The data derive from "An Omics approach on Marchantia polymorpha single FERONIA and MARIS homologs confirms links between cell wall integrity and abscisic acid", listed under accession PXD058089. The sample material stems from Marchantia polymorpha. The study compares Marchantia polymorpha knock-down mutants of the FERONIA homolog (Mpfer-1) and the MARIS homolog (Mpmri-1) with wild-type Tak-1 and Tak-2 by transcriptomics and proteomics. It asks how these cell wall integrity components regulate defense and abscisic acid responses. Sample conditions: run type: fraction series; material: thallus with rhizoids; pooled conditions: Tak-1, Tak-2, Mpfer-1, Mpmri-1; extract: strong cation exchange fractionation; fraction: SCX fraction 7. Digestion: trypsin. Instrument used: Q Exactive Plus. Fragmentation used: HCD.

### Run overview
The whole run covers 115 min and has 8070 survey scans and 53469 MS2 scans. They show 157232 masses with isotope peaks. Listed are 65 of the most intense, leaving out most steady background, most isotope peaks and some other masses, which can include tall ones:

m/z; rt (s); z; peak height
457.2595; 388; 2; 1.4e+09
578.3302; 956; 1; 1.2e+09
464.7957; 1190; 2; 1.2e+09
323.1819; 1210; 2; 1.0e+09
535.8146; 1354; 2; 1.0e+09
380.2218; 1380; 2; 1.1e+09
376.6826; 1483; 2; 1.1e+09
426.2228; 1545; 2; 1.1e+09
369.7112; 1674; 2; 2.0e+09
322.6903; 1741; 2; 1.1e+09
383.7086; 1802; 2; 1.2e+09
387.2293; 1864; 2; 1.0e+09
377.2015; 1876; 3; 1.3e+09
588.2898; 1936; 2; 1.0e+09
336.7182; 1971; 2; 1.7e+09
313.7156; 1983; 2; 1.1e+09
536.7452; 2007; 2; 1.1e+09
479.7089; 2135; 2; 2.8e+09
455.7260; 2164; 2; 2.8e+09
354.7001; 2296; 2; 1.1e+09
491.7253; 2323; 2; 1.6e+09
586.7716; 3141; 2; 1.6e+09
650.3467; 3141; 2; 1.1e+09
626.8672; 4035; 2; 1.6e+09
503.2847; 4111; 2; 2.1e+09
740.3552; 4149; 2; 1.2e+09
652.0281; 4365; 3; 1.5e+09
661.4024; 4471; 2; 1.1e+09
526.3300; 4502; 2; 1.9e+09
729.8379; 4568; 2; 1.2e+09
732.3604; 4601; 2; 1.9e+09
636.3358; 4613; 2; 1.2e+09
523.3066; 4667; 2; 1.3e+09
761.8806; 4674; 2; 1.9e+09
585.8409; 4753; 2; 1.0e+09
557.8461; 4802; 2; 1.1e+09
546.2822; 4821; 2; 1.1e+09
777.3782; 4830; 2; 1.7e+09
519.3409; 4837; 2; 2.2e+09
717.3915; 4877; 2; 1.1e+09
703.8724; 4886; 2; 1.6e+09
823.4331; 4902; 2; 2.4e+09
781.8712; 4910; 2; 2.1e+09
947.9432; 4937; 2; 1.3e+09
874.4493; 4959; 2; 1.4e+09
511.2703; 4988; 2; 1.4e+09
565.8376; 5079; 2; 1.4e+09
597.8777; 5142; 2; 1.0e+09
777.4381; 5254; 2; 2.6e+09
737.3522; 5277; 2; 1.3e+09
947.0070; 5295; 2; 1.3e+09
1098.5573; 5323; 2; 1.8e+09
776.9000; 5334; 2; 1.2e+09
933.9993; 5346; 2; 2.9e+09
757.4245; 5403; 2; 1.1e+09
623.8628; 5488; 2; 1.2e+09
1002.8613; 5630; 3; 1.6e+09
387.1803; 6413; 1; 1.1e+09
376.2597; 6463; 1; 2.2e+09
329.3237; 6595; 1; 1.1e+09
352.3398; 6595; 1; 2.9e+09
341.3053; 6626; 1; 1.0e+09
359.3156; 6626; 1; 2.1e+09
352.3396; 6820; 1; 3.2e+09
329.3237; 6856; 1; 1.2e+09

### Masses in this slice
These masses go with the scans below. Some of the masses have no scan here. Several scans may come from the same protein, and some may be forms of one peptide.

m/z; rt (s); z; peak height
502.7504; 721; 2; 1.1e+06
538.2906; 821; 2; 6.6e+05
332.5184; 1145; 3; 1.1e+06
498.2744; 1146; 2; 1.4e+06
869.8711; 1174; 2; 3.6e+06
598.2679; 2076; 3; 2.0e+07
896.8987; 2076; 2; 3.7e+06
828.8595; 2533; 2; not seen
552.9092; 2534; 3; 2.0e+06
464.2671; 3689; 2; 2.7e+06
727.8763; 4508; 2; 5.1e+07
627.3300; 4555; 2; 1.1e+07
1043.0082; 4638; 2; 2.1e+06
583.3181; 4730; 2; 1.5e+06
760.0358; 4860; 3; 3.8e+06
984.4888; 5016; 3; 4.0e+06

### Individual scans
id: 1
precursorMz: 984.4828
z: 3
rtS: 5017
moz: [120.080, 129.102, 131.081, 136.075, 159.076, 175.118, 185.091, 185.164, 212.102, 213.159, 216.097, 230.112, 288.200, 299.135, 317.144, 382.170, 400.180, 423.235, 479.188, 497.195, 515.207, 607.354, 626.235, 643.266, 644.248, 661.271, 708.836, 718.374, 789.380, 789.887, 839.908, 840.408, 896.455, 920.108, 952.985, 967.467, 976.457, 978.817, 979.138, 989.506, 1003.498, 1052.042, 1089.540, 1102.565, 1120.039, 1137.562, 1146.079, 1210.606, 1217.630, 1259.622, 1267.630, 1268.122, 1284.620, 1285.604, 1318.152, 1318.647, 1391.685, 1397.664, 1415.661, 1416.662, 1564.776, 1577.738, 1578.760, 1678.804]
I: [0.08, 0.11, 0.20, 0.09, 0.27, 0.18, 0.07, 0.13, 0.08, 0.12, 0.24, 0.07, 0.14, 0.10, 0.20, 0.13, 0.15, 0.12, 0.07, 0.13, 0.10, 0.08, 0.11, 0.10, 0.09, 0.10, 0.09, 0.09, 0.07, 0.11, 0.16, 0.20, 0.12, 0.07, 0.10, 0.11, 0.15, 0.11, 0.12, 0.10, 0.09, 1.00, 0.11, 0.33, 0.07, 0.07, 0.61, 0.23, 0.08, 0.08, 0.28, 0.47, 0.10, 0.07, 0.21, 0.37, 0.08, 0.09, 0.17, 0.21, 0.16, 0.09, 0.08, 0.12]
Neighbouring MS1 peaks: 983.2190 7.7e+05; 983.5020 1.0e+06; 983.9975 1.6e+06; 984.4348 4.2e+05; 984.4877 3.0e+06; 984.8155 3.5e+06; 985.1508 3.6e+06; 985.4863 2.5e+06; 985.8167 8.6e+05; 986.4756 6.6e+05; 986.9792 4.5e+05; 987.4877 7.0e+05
Annotation: 131.081 is a2, 159.076 is b2, 175.118 is y1, 212.102 is int. AGT-H2O, 216.097 is b3, 230.112 is int. AGT, 288.200 is y2, 299.135 is b4-H2O, 317.144 is b4, 400.180 is b5-H2O, 515.207 is b6-NH3, 643.266 is b7-H2O, 644.248 is b7-NH3, 661.271 is b7, 718.374 is y6, 789.380 is y14²⁺, 789.887 is y14²⁺ iso1, 839.908 is y15²⁺, 840.408 is y15²⁺ iso1, 896.455 is y16²⁺, 952.985 is y17²⁺, 976.457 is y8, 978.817 is precursor-NH3³⁺, 1052.042 is y19²⁺, 1089.540 is y9, 1102.565 is y20²⁺, 1137.562 is y21-NH3²⁺, 1146.079 is y21²⁺, 1210.606 is y22²⁺, 1217.630 is y10, 1267.630 is y23²⁺, 1268.122 is b25²⁺, 1318.152 is y24²⁺, 1318.647 is y24²⁺ iso1, 1391.685 is y12, 1577.738 is y14, 1678.804 is y15
Possible peptides:
1) SAGTTNESTPTLLTGESSKIEETAEELR | confident

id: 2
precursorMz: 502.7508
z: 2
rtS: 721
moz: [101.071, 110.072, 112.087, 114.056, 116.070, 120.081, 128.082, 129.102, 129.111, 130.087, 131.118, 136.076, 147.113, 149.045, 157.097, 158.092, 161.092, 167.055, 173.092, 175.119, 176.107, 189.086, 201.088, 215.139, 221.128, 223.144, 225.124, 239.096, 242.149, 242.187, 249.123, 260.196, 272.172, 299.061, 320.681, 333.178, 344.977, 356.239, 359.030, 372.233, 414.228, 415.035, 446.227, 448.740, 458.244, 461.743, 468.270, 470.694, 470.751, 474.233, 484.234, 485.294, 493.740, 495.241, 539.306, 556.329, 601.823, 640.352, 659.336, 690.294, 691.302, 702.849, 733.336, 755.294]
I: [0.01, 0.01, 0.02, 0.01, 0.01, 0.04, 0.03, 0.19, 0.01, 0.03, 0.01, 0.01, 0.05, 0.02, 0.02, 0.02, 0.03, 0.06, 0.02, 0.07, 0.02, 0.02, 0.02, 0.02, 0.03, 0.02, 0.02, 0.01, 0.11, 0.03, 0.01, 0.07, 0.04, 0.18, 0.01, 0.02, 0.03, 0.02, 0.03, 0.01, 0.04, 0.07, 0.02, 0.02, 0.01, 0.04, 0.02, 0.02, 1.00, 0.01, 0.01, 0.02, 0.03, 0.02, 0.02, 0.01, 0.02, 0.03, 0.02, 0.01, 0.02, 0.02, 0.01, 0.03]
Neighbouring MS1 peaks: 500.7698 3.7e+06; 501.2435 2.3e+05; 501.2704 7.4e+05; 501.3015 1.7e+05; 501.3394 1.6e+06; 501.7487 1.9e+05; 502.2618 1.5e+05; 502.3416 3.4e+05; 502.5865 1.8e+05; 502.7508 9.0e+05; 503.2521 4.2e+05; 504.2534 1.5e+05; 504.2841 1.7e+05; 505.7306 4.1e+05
Annotation: 112.087 is R-NH3 immonium, 114.056 is b1, 158.092 is y1-NH3, 173.092 is a2, 175.119 is y1, 201.088 is b2, 272.172 is y2, 320.681 is y6-NH3²⁺, 414.228 is y8-CH4SO²⁺, 446.227 is y8²⁺, 468.270 is y4-NH3, 470.751 is precursor-CH4SO²⁺, 485.294 is y4, 493.740 is precursor-H2O²⁺, 539.306 is y5-NH3, 556.329 is y5, 640.352 is y6-NH3, 733.336 is b7
Possible peptides:
1) [Acetyl]-ASM[Oxidation]TAGRPR | probable

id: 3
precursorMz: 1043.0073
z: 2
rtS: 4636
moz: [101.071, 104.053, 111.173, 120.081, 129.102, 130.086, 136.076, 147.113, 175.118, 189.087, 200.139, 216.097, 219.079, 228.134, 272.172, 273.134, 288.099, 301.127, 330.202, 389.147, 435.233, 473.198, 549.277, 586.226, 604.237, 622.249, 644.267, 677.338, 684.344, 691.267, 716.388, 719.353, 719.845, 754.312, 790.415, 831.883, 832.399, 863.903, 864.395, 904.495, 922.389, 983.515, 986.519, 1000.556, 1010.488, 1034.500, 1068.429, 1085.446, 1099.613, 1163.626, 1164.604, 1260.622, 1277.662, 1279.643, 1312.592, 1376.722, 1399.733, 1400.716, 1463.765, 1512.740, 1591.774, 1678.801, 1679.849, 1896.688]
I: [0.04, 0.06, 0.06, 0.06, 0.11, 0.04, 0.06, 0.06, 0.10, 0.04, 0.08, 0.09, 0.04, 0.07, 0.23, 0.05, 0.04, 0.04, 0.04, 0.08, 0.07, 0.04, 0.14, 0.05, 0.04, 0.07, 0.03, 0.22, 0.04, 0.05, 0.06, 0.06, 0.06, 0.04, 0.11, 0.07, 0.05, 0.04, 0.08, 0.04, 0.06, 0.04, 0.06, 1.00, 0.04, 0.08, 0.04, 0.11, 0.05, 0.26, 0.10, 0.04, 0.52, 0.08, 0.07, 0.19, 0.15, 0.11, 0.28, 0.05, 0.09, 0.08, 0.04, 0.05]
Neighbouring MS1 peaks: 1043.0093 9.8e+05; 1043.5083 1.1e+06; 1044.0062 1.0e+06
Annotation: 101.071 is Q immonium, 104.053 is M immonium, 136.076 is Y immonium, 175.118 is y1, 189.087 is int. ST, 216.097 is int. SQ, 219.079 is b2, 272.172 is y2, 288.099 is b3-H2O, 389.147 is b4-H2O, 435.233 is y3, 549.277 is y4, 604.237 is b6-H2O, 622.249 is b6, 677.338 is y5, 691.267 is b7-H2O, 790.415 is y6, 922.389 is b9, 1000.556 is y8, 1034.500 is precursor-NH3²⁺, 1068.429 is b10-NH3, 1085.446 is b10, 1163.626 is y9, 1260.622 is y10-NH3, 1277.662 is y10, 1376.722 is y11, 1463.765 is y12
Possible peptides:
1) MSSTSQSVNYPLLQNYPR | confident

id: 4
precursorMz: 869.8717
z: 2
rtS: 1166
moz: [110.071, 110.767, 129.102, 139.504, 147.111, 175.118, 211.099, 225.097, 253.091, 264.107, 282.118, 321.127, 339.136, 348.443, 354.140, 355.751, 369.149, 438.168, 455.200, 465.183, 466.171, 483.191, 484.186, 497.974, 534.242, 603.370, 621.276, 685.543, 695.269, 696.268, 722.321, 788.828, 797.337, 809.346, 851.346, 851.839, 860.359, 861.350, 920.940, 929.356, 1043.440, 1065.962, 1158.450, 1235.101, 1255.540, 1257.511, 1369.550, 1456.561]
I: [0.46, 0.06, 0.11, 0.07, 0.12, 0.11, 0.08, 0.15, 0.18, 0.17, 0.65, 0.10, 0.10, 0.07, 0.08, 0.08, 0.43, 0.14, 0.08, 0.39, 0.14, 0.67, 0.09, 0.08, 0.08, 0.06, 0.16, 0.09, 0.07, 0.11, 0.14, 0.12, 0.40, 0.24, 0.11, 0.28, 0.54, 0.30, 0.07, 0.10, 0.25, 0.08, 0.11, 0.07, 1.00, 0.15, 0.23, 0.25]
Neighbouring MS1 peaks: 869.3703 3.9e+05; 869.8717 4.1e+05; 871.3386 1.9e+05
Annotation: 110.071 is H immonium, 129.102 is y1-H2O, 147.111 is y1, 225.097 is int. HS, 264.107 is b3-H2O, 282.118 is b3, 321.127 is int. HSN-H2O, 339.136 is int. HSN, 369.149 is b4, 455.200 is a5, 465.183 is b9²⁺, 466.171 is b5-NH3, 483.191 is b5, 534.242 is y5, 621.276 is y6, 695.269 is b7, 696.268 is b7 iso1, 722.321 is y7, 788.828 is y15-NH3²⁺, 797.337 is y15²⁺, 809.346 is y8, 860.359 is precursor-H2O²⁺, 929.356 is b9, 1043.440 is y10, 1255.540 is y12, 1369.550 is y13
Possible peptides:
1) SGHSNPDSFSTSGSNEK via the M+1 peak | confident

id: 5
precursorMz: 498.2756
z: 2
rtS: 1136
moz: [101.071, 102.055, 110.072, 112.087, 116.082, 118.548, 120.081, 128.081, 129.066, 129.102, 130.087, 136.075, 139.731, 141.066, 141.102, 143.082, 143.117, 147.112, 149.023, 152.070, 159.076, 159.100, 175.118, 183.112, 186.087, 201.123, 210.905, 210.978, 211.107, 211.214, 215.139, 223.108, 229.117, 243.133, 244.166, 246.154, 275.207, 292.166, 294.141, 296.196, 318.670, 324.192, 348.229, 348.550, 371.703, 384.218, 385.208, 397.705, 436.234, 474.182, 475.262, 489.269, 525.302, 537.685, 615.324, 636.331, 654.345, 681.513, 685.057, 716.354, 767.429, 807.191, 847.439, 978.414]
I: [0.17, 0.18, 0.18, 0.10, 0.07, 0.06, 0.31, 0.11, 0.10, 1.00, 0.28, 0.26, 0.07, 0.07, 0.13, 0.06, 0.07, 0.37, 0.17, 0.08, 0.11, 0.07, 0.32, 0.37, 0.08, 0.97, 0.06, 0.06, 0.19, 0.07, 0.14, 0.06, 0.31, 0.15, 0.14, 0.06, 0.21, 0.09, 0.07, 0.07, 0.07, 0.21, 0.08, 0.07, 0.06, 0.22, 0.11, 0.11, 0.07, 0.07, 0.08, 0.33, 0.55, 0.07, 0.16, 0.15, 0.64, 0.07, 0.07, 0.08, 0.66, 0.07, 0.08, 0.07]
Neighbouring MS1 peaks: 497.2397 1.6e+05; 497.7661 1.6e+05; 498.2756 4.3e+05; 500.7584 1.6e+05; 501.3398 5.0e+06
Annotation: 102.055 is a1, 129.102 is y1-H2O, 130.087 is y1-NH3, 136.075 is Y immonium, 147.112 is y1, 201.123 is a2, 211.107 is b2-H2O, 215.139 is int. IE-CO, 229.117 is b2, 243.133 is int. IE, 275.207 is y2, 292.166 is int. YK, 318.670 is y5-H2O²⁺, 324.192 is b3-H2O, 384.218 is y6²⁺, 489.269 is precursor-H2O²⁺, 525.302 is y4, 636.331 is y5-H2O, 654.345 is y5, 767.429 is y6
Possible peptides:
1) EVIESYKK | probable

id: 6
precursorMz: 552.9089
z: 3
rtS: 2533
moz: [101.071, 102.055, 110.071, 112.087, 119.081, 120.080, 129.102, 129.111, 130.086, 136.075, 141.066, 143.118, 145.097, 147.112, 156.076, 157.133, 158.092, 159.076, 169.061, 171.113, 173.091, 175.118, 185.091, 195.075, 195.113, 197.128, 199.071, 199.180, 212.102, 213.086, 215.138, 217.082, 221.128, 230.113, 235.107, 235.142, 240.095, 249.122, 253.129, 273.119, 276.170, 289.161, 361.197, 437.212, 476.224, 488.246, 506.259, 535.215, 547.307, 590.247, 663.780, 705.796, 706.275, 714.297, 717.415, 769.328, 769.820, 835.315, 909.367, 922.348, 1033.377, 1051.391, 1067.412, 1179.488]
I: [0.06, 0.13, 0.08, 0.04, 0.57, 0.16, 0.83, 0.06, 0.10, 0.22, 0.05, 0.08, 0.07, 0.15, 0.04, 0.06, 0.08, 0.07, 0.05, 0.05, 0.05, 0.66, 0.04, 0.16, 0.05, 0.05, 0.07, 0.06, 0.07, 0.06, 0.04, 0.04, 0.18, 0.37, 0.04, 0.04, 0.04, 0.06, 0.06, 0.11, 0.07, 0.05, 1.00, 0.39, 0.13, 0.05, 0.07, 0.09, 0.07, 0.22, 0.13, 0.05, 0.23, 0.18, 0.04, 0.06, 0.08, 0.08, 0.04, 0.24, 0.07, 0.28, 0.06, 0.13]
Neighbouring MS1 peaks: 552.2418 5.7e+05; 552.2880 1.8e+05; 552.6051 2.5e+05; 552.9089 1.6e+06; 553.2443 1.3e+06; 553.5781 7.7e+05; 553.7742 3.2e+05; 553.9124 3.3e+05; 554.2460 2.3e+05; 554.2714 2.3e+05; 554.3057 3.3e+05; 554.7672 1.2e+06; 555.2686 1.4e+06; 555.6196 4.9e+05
Annotation: 101.071 is Q immonium, 102.055 is E immonium, 112.087 is R-NH3 immonium, 120.080 is F immonium, 129.111 is R immonium, 158.092 is y1-NH3, 175.118 is y1, 199.071 is int. ES-H2O, 212.102 is b2-H2O, 213.086 is b2-NH3, 217.082 is int. ES, 221.128 is int. TF-CO, 230.113 is b2, 249.122 is int. TF, 276.170 is int. FK, 361.197 is y2, 476.224 is y3, 506.259 is int. TFKE, 590.247 is y9²⁺, 663.780 is y10²⁺, 705.796 is y11-NH3²⁺, 706.275 is y5, 714.297 is y11²⁺, 769.328 is y12-H2O²⁺, 769.820 is y12-NH3²⁺, 835.315 is y6, 922.348 is y7, 1033.377 is y8-H2O, 1051.391 is y8, 1179.488 is y9
Possible peptides:
1) TQTFKESEDDDWR | confident

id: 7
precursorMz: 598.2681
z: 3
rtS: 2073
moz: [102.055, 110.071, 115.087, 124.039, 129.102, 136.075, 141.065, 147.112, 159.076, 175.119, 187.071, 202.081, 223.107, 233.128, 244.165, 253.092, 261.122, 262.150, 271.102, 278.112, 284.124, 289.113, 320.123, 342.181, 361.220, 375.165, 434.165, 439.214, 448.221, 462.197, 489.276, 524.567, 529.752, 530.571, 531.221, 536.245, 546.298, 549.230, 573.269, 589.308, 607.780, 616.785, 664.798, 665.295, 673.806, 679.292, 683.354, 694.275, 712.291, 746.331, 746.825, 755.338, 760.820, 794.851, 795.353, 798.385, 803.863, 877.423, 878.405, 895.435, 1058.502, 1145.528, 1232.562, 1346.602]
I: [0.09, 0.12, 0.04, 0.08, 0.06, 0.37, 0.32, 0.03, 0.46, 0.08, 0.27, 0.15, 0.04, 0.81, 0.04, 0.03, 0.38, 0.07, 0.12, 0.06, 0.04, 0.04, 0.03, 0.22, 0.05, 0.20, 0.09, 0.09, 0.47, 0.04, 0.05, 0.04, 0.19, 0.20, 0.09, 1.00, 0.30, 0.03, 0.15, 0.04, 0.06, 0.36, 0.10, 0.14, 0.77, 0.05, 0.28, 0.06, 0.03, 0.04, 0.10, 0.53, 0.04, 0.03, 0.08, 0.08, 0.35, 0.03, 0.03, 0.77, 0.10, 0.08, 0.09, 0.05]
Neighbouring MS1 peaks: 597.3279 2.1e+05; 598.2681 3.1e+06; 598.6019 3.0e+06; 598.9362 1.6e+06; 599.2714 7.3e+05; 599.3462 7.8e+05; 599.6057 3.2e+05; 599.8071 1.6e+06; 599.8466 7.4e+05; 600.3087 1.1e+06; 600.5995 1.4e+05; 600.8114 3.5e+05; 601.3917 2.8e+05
Annotation: 102.055 is E immonium, 110.071 is H immonium, 136.075 is Y immonium, 159.076 is a2, 175.119 is y1, 187.071 is b2, 202.081 is int. NS, 233.128 is int. PY-CO, 253.092 is int. DH, 261.122 is int. PY, 262.150 is y2, 271.102 is int. NSS-H2O, 278.112 is int. YN, 284.124 is b3, 289.113 is int. NSS, 342.181 is y6²⁺, 361.220 is y3, 375.165 is int. PYN, 439.214 is y8-H2O²⁺, 448.221 is y8²⁺, 462.197 is int. PYNS, 489.276 is y4, 529.752 is y9²⁺, 536.245 is y14³⁺, 546.298 is y5, 549.230 is int. PYNSS, 573.269 is y10²⁺, 607.780 is y11-H2O²⁺, 616.785 is y11²⁺, 664.798 is y12-H2O²⁺, 665.295 is y12-NH3²⁺, 673.806 is y12²⁺, 683.354 is y6, 712.291 is int. PYNSSY, 746.331 is y13-H2O²⁺, 746.825 is y13-NH3²⁺, 755.338 is y13²⁺, 794.851 is y14-H2O²⁺, 795.353 is y14-NH3²⁺, 798.385 is y7, 803.863 is y14²⁺, 877.423 is y8-H2O, 878.405 is y8-NH3, 895.435 is y8, 1058.502 is y9, 1145.528 is y10, 1232.562 is y11, 1346.602 is y12
Possible peptides:
1) GEPYNSSYPDHGQVSR | confident

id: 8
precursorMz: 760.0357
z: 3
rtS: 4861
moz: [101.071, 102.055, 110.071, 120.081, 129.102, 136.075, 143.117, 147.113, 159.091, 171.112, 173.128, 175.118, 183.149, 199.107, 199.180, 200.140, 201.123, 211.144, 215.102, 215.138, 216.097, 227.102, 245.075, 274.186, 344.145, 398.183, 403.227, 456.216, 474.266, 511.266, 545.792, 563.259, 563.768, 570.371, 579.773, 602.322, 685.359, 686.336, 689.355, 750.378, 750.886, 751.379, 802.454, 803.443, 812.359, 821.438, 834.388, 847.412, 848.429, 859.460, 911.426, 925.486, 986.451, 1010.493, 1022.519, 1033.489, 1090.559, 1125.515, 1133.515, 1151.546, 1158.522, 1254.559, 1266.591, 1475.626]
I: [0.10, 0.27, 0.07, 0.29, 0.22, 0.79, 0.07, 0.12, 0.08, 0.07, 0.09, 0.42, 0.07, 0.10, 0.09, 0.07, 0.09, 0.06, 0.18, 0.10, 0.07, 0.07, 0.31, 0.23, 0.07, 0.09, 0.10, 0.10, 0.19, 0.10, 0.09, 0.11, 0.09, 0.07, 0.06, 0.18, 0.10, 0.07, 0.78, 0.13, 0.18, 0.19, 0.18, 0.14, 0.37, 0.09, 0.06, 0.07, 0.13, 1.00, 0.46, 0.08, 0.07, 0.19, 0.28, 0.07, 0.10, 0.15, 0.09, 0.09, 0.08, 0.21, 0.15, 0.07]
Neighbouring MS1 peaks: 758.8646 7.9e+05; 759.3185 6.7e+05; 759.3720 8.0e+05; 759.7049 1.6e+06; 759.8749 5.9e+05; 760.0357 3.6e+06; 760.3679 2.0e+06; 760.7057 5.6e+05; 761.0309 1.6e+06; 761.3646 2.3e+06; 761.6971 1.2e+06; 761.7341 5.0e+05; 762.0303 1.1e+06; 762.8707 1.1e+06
Annotation: 101.071 is Q immonium, 102.055 is E immonium, 110.071 is H immonium, 136.075 is Y immonium, 143.117 is int. GL-CO, 171.112 is int. GL, 173.128 is int. LS-CO, 175.118 is y1, 201.123 is int. LS, 215.102 is int. DV, 216.097 is int. SQ, 245.075 is int. DE, 274.186 is y2, 344.145 is int. VDE, 398.183 is b3, 403.227 is y3, 456.216 is b8²⁺, 474.266 is y4, 511.266 is b4, 563.259 is b10²⁺, 602.322 is y5, 689.355 is y6, 812.359 is b7, 859.460 is y8, 911.426 is b8, 1010.493 is b9, 1022.519 is y9, 1125.515 is b10, 1254.559 is b11, 1266.591 is y11
Possible peptides:
1) M[Oxidation]LHLADDVVDEYGLSQAEVR via the M+2 peak | probable
2) MLH[Oxidation]LADDVVDEYGLSQAEVR via the M+2 peak | unlikely
The doubt is over which residue is modified.

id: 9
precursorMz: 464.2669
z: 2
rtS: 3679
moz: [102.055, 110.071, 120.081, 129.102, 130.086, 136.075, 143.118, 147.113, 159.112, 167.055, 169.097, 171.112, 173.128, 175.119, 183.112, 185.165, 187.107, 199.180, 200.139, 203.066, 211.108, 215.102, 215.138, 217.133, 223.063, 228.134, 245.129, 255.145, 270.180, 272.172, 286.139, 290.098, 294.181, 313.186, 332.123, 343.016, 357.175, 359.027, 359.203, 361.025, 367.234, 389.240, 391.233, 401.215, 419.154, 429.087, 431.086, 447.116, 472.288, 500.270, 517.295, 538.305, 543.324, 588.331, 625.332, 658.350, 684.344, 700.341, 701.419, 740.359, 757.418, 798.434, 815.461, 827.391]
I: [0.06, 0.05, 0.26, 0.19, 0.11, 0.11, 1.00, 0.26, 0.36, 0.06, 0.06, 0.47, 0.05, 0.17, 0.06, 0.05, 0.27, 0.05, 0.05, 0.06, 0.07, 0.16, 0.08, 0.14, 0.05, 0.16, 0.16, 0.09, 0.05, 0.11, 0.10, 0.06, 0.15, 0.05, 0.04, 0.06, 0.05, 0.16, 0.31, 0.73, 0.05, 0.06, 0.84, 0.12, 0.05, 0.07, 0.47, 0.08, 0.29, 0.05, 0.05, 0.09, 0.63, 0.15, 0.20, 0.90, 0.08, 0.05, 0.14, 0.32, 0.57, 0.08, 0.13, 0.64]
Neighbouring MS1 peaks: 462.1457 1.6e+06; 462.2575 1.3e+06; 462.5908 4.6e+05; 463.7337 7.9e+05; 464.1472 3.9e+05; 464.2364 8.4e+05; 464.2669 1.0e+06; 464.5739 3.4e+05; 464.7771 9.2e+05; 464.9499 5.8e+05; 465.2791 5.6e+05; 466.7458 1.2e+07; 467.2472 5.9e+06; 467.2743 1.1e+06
Annotation: 143.118 is a2, 171.112 is b2, 175.119 is y1, 228.134 is y4-NH3²⁺, 255.145 is y2-NH3, 270.180 is b3, 272.172 is y2, 286.139 is int. VDA, 359.203 is y3, 472.288 is y4, 543.324 is y5, 658.350 is y6, 757.418 is y7
Possible peptides:
1) GIVDALSPR | confident

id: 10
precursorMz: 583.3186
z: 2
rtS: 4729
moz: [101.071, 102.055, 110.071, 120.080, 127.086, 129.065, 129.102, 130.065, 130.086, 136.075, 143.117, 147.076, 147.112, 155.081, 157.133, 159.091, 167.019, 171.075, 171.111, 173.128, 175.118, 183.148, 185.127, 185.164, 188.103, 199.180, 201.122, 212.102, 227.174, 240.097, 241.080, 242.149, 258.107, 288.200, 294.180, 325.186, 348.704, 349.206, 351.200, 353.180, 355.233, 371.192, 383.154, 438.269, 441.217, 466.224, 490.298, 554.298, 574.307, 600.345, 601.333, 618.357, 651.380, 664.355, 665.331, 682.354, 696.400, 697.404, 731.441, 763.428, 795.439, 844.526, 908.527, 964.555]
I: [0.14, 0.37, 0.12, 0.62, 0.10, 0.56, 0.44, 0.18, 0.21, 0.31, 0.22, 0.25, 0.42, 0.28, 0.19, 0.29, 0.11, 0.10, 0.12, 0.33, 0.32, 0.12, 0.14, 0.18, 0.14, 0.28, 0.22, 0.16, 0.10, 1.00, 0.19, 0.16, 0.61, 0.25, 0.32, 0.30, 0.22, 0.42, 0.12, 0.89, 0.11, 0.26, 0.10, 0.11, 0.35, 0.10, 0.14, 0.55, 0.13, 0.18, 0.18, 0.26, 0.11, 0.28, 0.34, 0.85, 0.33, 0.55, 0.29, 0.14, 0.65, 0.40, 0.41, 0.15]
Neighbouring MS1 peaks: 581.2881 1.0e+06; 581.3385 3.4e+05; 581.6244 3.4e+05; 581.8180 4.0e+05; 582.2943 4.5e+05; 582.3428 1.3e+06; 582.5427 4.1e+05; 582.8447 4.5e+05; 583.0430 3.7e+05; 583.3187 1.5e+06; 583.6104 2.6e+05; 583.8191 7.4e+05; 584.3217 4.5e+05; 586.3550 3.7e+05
Annotation: 101.071 is Q immonium, 102.055 is a1, 120.080 is F immonium, 129.102 is y1-H2O, 130.086 is y1-NH3, 147.112 is y1, 199.180 is int. LI-CO, 227.174 is int. LI, 240.097 is b2-H2O, 241.080 is b2-NH3, 242.149 is int. QL, 258.107 is b2, 294.180 is y2, 353.180 is b3-H2O, 355.233 is int. QLI, 371.192 is b3, 441.217 is y3, 490.298 is y4-CH4SO, 554.298 is y4, 574.307 is precursor-H2O²⁺, 618.357 is y5-CH4SO, 665.331 is y5-NH3, 682.354 is y5, 731.441 is y6-CH4SO, 795.439 is y6, 844.526 is y7-CH4SO, 908.527 is y7
Possible peptides:
1) EQLIQLM[Oxidation]FK | confident

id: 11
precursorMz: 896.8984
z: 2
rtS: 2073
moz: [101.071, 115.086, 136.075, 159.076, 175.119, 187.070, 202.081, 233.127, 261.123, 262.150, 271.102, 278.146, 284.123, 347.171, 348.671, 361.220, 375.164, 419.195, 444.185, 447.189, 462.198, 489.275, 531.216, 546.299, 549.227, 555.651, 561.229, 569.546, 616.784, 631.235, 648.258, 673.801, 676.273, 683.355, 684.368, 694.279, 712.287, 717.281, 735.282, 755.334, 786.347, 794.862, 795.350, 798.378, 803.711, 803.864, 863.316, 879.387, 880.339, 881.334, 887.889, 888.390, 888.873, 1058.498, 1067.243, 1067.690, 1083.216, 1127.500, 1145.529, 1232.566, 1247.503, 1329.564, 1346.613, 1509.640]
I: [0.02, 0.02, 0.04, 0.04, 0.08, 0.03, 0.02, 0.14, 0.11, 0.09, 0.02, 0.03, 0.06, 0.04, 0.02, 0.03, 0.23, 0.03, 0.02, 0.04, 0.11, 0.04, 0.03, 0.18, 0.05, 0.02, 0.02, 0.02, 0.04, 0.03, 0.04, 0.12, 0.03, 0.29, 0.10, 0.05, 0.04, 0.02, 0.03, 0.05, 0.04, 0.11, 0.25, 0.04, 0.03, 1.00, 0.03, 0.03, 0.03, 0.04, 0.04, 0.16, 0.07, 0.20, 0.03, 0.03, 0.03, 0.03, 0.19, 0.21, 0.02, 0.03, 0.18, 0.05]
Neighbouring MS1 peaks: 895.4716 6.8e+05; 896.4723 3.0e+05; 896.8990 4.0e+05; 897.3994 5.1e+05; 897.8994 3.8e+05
Same neutral mass as scan 7, in a different charge state and at about the same time. Recurring here: scan 7's y9, y10, y11, y11²⁺, y12, y12²⁺, y13²⁺ and y14²⁺.
Annotation: 101.071 is Q immonium, 136.075 is Y immonium, 159.076 is a2, 175.119 is y1, 187.070 is b2, 202.081 is int. NS, 233.127 is int. PY-CO, 261.123 is int. PY, 262.150 is y2, 284.123 is b3, 361.220 is y3, 375.164 is int. PYN, 447.189 is b4, 462.198 is int. PYNS, 489.275 is y4, 546.299 is y5, 549.227 is int. PYNSS, 561.229 is b5, 616.784 is y11²⁺, 631.235 is b6-NH3, 648.258 is b6, 673.801 is y12²⁺, 683.355 is y6, 712.287 is int. PYNSSY, 717.281 is b7-H2O, 735.282 is b7, 755.334 is y13²⁺, 794.862 is y14-H2O²⁺, 795.350 is y14-NH3²⁺, 798.378 is y7, 803.864 is y14²⁺, 880.339 is b8-H2O, 881.334 is b8-NH3, 887.889 is precursor-H2O²⁺, 888.390 is precursor-NH3²⁺, 1058.498 is y9, 1127.500 is y10-H2O, 1145.529 is y10, 1232.566 is y11, 1247.503 is b11, 1329.564 is y12-NH3, 1346.613 is y12
Possible peptides:
1) GEPYNSSYPDHGQVSR | confident

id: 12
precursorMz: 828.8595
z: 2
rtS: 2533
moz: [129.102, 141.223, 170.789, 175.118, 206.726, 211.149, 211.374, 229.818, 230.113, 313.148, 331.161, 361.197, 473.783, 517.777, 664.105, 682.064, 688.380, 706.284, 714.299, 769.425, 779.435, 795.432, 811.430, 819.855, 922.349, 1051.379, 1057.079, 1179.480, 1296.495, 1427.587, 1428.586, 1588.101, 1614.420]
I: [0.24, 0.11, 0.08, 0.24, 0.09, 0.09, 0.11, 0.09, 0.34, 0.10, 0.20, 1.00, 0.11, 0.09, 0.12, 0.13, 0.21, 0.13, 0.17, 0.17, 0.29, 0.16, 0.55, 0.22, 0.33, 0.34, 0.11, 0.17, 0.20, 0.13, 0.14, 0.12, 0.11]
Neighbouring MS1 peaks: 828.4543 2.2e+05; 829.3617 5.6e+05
The same neutral mass as scan 6, in a different charge state and at about the same time. Recurring here: that scan's b2, y1, y2, y5, y7, y8, y9 and y11²⁺.
Annotation: 175.118 is y1, 230.113 is b2, 313.148 is b3-H2O, 331.161 is b3, 361.197 is y2, 706.284 is y5, 714.299 is y11²⁺, 819.855 is precursor-H2O²⁺, 922.349 is y7, 1051.379 is y8, 1179.480 is y9, 1427.587 is y11, 1428.586 is y11 iso1
Possible peptides:
1) TQTFKESEDDDWR | confident

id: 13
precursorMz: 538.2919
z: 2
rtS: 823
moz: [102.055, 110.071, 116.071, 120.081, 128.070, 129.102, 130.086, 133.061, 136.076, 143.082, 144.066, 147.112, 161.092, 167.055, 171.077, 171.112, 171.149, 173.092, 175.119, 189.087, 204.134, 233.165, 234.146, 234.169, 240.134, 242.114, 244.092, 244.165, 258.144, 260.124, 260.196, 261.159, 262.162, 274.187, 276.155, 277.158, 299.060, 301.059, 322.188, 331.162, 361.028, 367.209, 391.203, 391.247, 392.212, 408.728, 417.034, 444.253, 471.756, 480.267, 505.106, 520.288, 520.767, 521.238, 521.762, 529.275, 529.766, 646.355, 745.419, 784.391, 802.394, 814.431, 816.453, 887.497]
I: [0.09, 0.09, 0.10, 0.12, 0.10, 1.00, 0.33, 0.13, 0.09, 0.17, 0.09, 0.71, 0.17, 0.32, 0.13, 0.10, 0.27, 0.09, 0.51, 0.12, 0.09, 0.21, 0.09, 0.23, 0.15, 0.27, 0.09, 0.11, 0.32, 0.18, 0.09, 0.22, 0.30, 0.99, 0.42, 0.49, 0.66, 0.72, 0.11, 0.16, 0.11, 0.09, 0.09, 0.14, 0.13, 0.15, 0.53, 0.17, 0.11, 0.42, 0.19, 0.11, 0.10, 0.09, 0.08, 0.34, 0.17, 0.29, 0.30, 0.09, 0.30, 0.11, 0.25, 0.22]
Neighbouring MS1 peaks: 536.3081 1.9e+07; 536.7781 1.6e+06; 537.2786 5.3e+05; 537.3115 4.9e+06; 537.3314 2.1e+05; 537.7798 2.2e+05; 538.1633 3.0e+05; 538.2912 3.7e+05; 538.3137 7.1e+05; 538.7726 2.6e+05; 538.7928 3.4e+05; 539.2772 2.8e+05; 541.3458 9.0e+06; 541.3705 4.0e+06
Annotation: 102.055 is E immonium, 161.092 is a2, 171.077 is b2-H2O, 175.119 is y1, 189.087 is b2, 242.114 is b3-H2O, 260.124 is b3, 274.187 is y2, 331.162 is b4, 408.728 is y7²⁺, 444.253 is y8²⁺, 646.355 is y5, 745.419 is y6, 784.391 is b8-H2O, 802.394 is b8, 816.453 is y7, 887.497 is y8
Possible peptides:
1) STAAVEKDVR | confident

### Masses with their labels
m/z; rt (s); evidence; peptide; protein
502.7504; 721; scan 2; [Acetyl]-ASM[Oxidation]TAGRPR; CG-1 domain-containing protein (A0A176WCI9)
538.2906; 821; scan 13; STAAVEKDVR; CG-1 domain-containing protein (A0A176WCI9)
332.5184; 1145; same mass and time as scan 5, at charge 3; EVIESYKK; CG-1 domain-containing protein (A0A176WCI9)
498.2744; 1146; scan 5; EVIESYKK; CG-1 domain-containing protein (A0A176WCI9)
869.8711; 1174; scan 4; SGHSNPDSFSTSGSNEK via the M+1 peak; CG-1 domain-containing protein (A0A176WCI9)
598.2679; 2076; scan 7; GEPYNSSYPDHGQVSR; CG-1 domain-containing protein (A0A176WCI9)
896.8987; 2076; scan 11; GEPYNSSYPDHGQVSR; CG-1 domain-containing protein (A0A176WCI9)
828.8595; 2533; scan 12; TQTFKESEDDDWR; CG-1 domain-containing protein (A0A176WCI9)
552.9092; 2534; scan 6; TQTFKESEDDDWR; CG-1 domain-containing protein (A0A176WCI9)
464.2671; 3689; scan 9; GIVDALSPR; CG-1 domain-containing protein (A0A176WCI9)
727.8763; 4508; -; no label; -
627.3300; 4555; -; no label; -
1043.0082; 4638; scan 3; MSSTSQSVNYPLLQNYPR; CG-1 domain-containing protein (A0A176WCI9)
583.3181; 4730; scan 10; EQLIQLM[Oxidation]FK; CG-1 domain-containing protein (A0A176WCI9)
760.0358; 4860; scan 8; M[Oxidation]LHLADDVVDEYGLSQAEVR via the M+2 peak (site uncertain); CG-1 domain-containing protein (A0A176WCI9)
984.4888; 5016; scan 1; SAGTTNESTPTLLTGESSKIEETAEELR; CG-1 domain-containing protein (A0A176WCI9)

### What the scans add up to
- Scans 1, 2, 3, 4, 5, 6, 7, 8, 9, 10, 11, 12 and 13: 11 peptides of CG-1 domain-containing protein (AXG93_3016s1380, A0A176WCI9). These scans cover residues 2-10, 299-316, 432-440, 522-538, 626-633, 769-796, 820-832, 849-857, 1059-1078, 1194-1203 and 1228-1243 of its 1257 residues.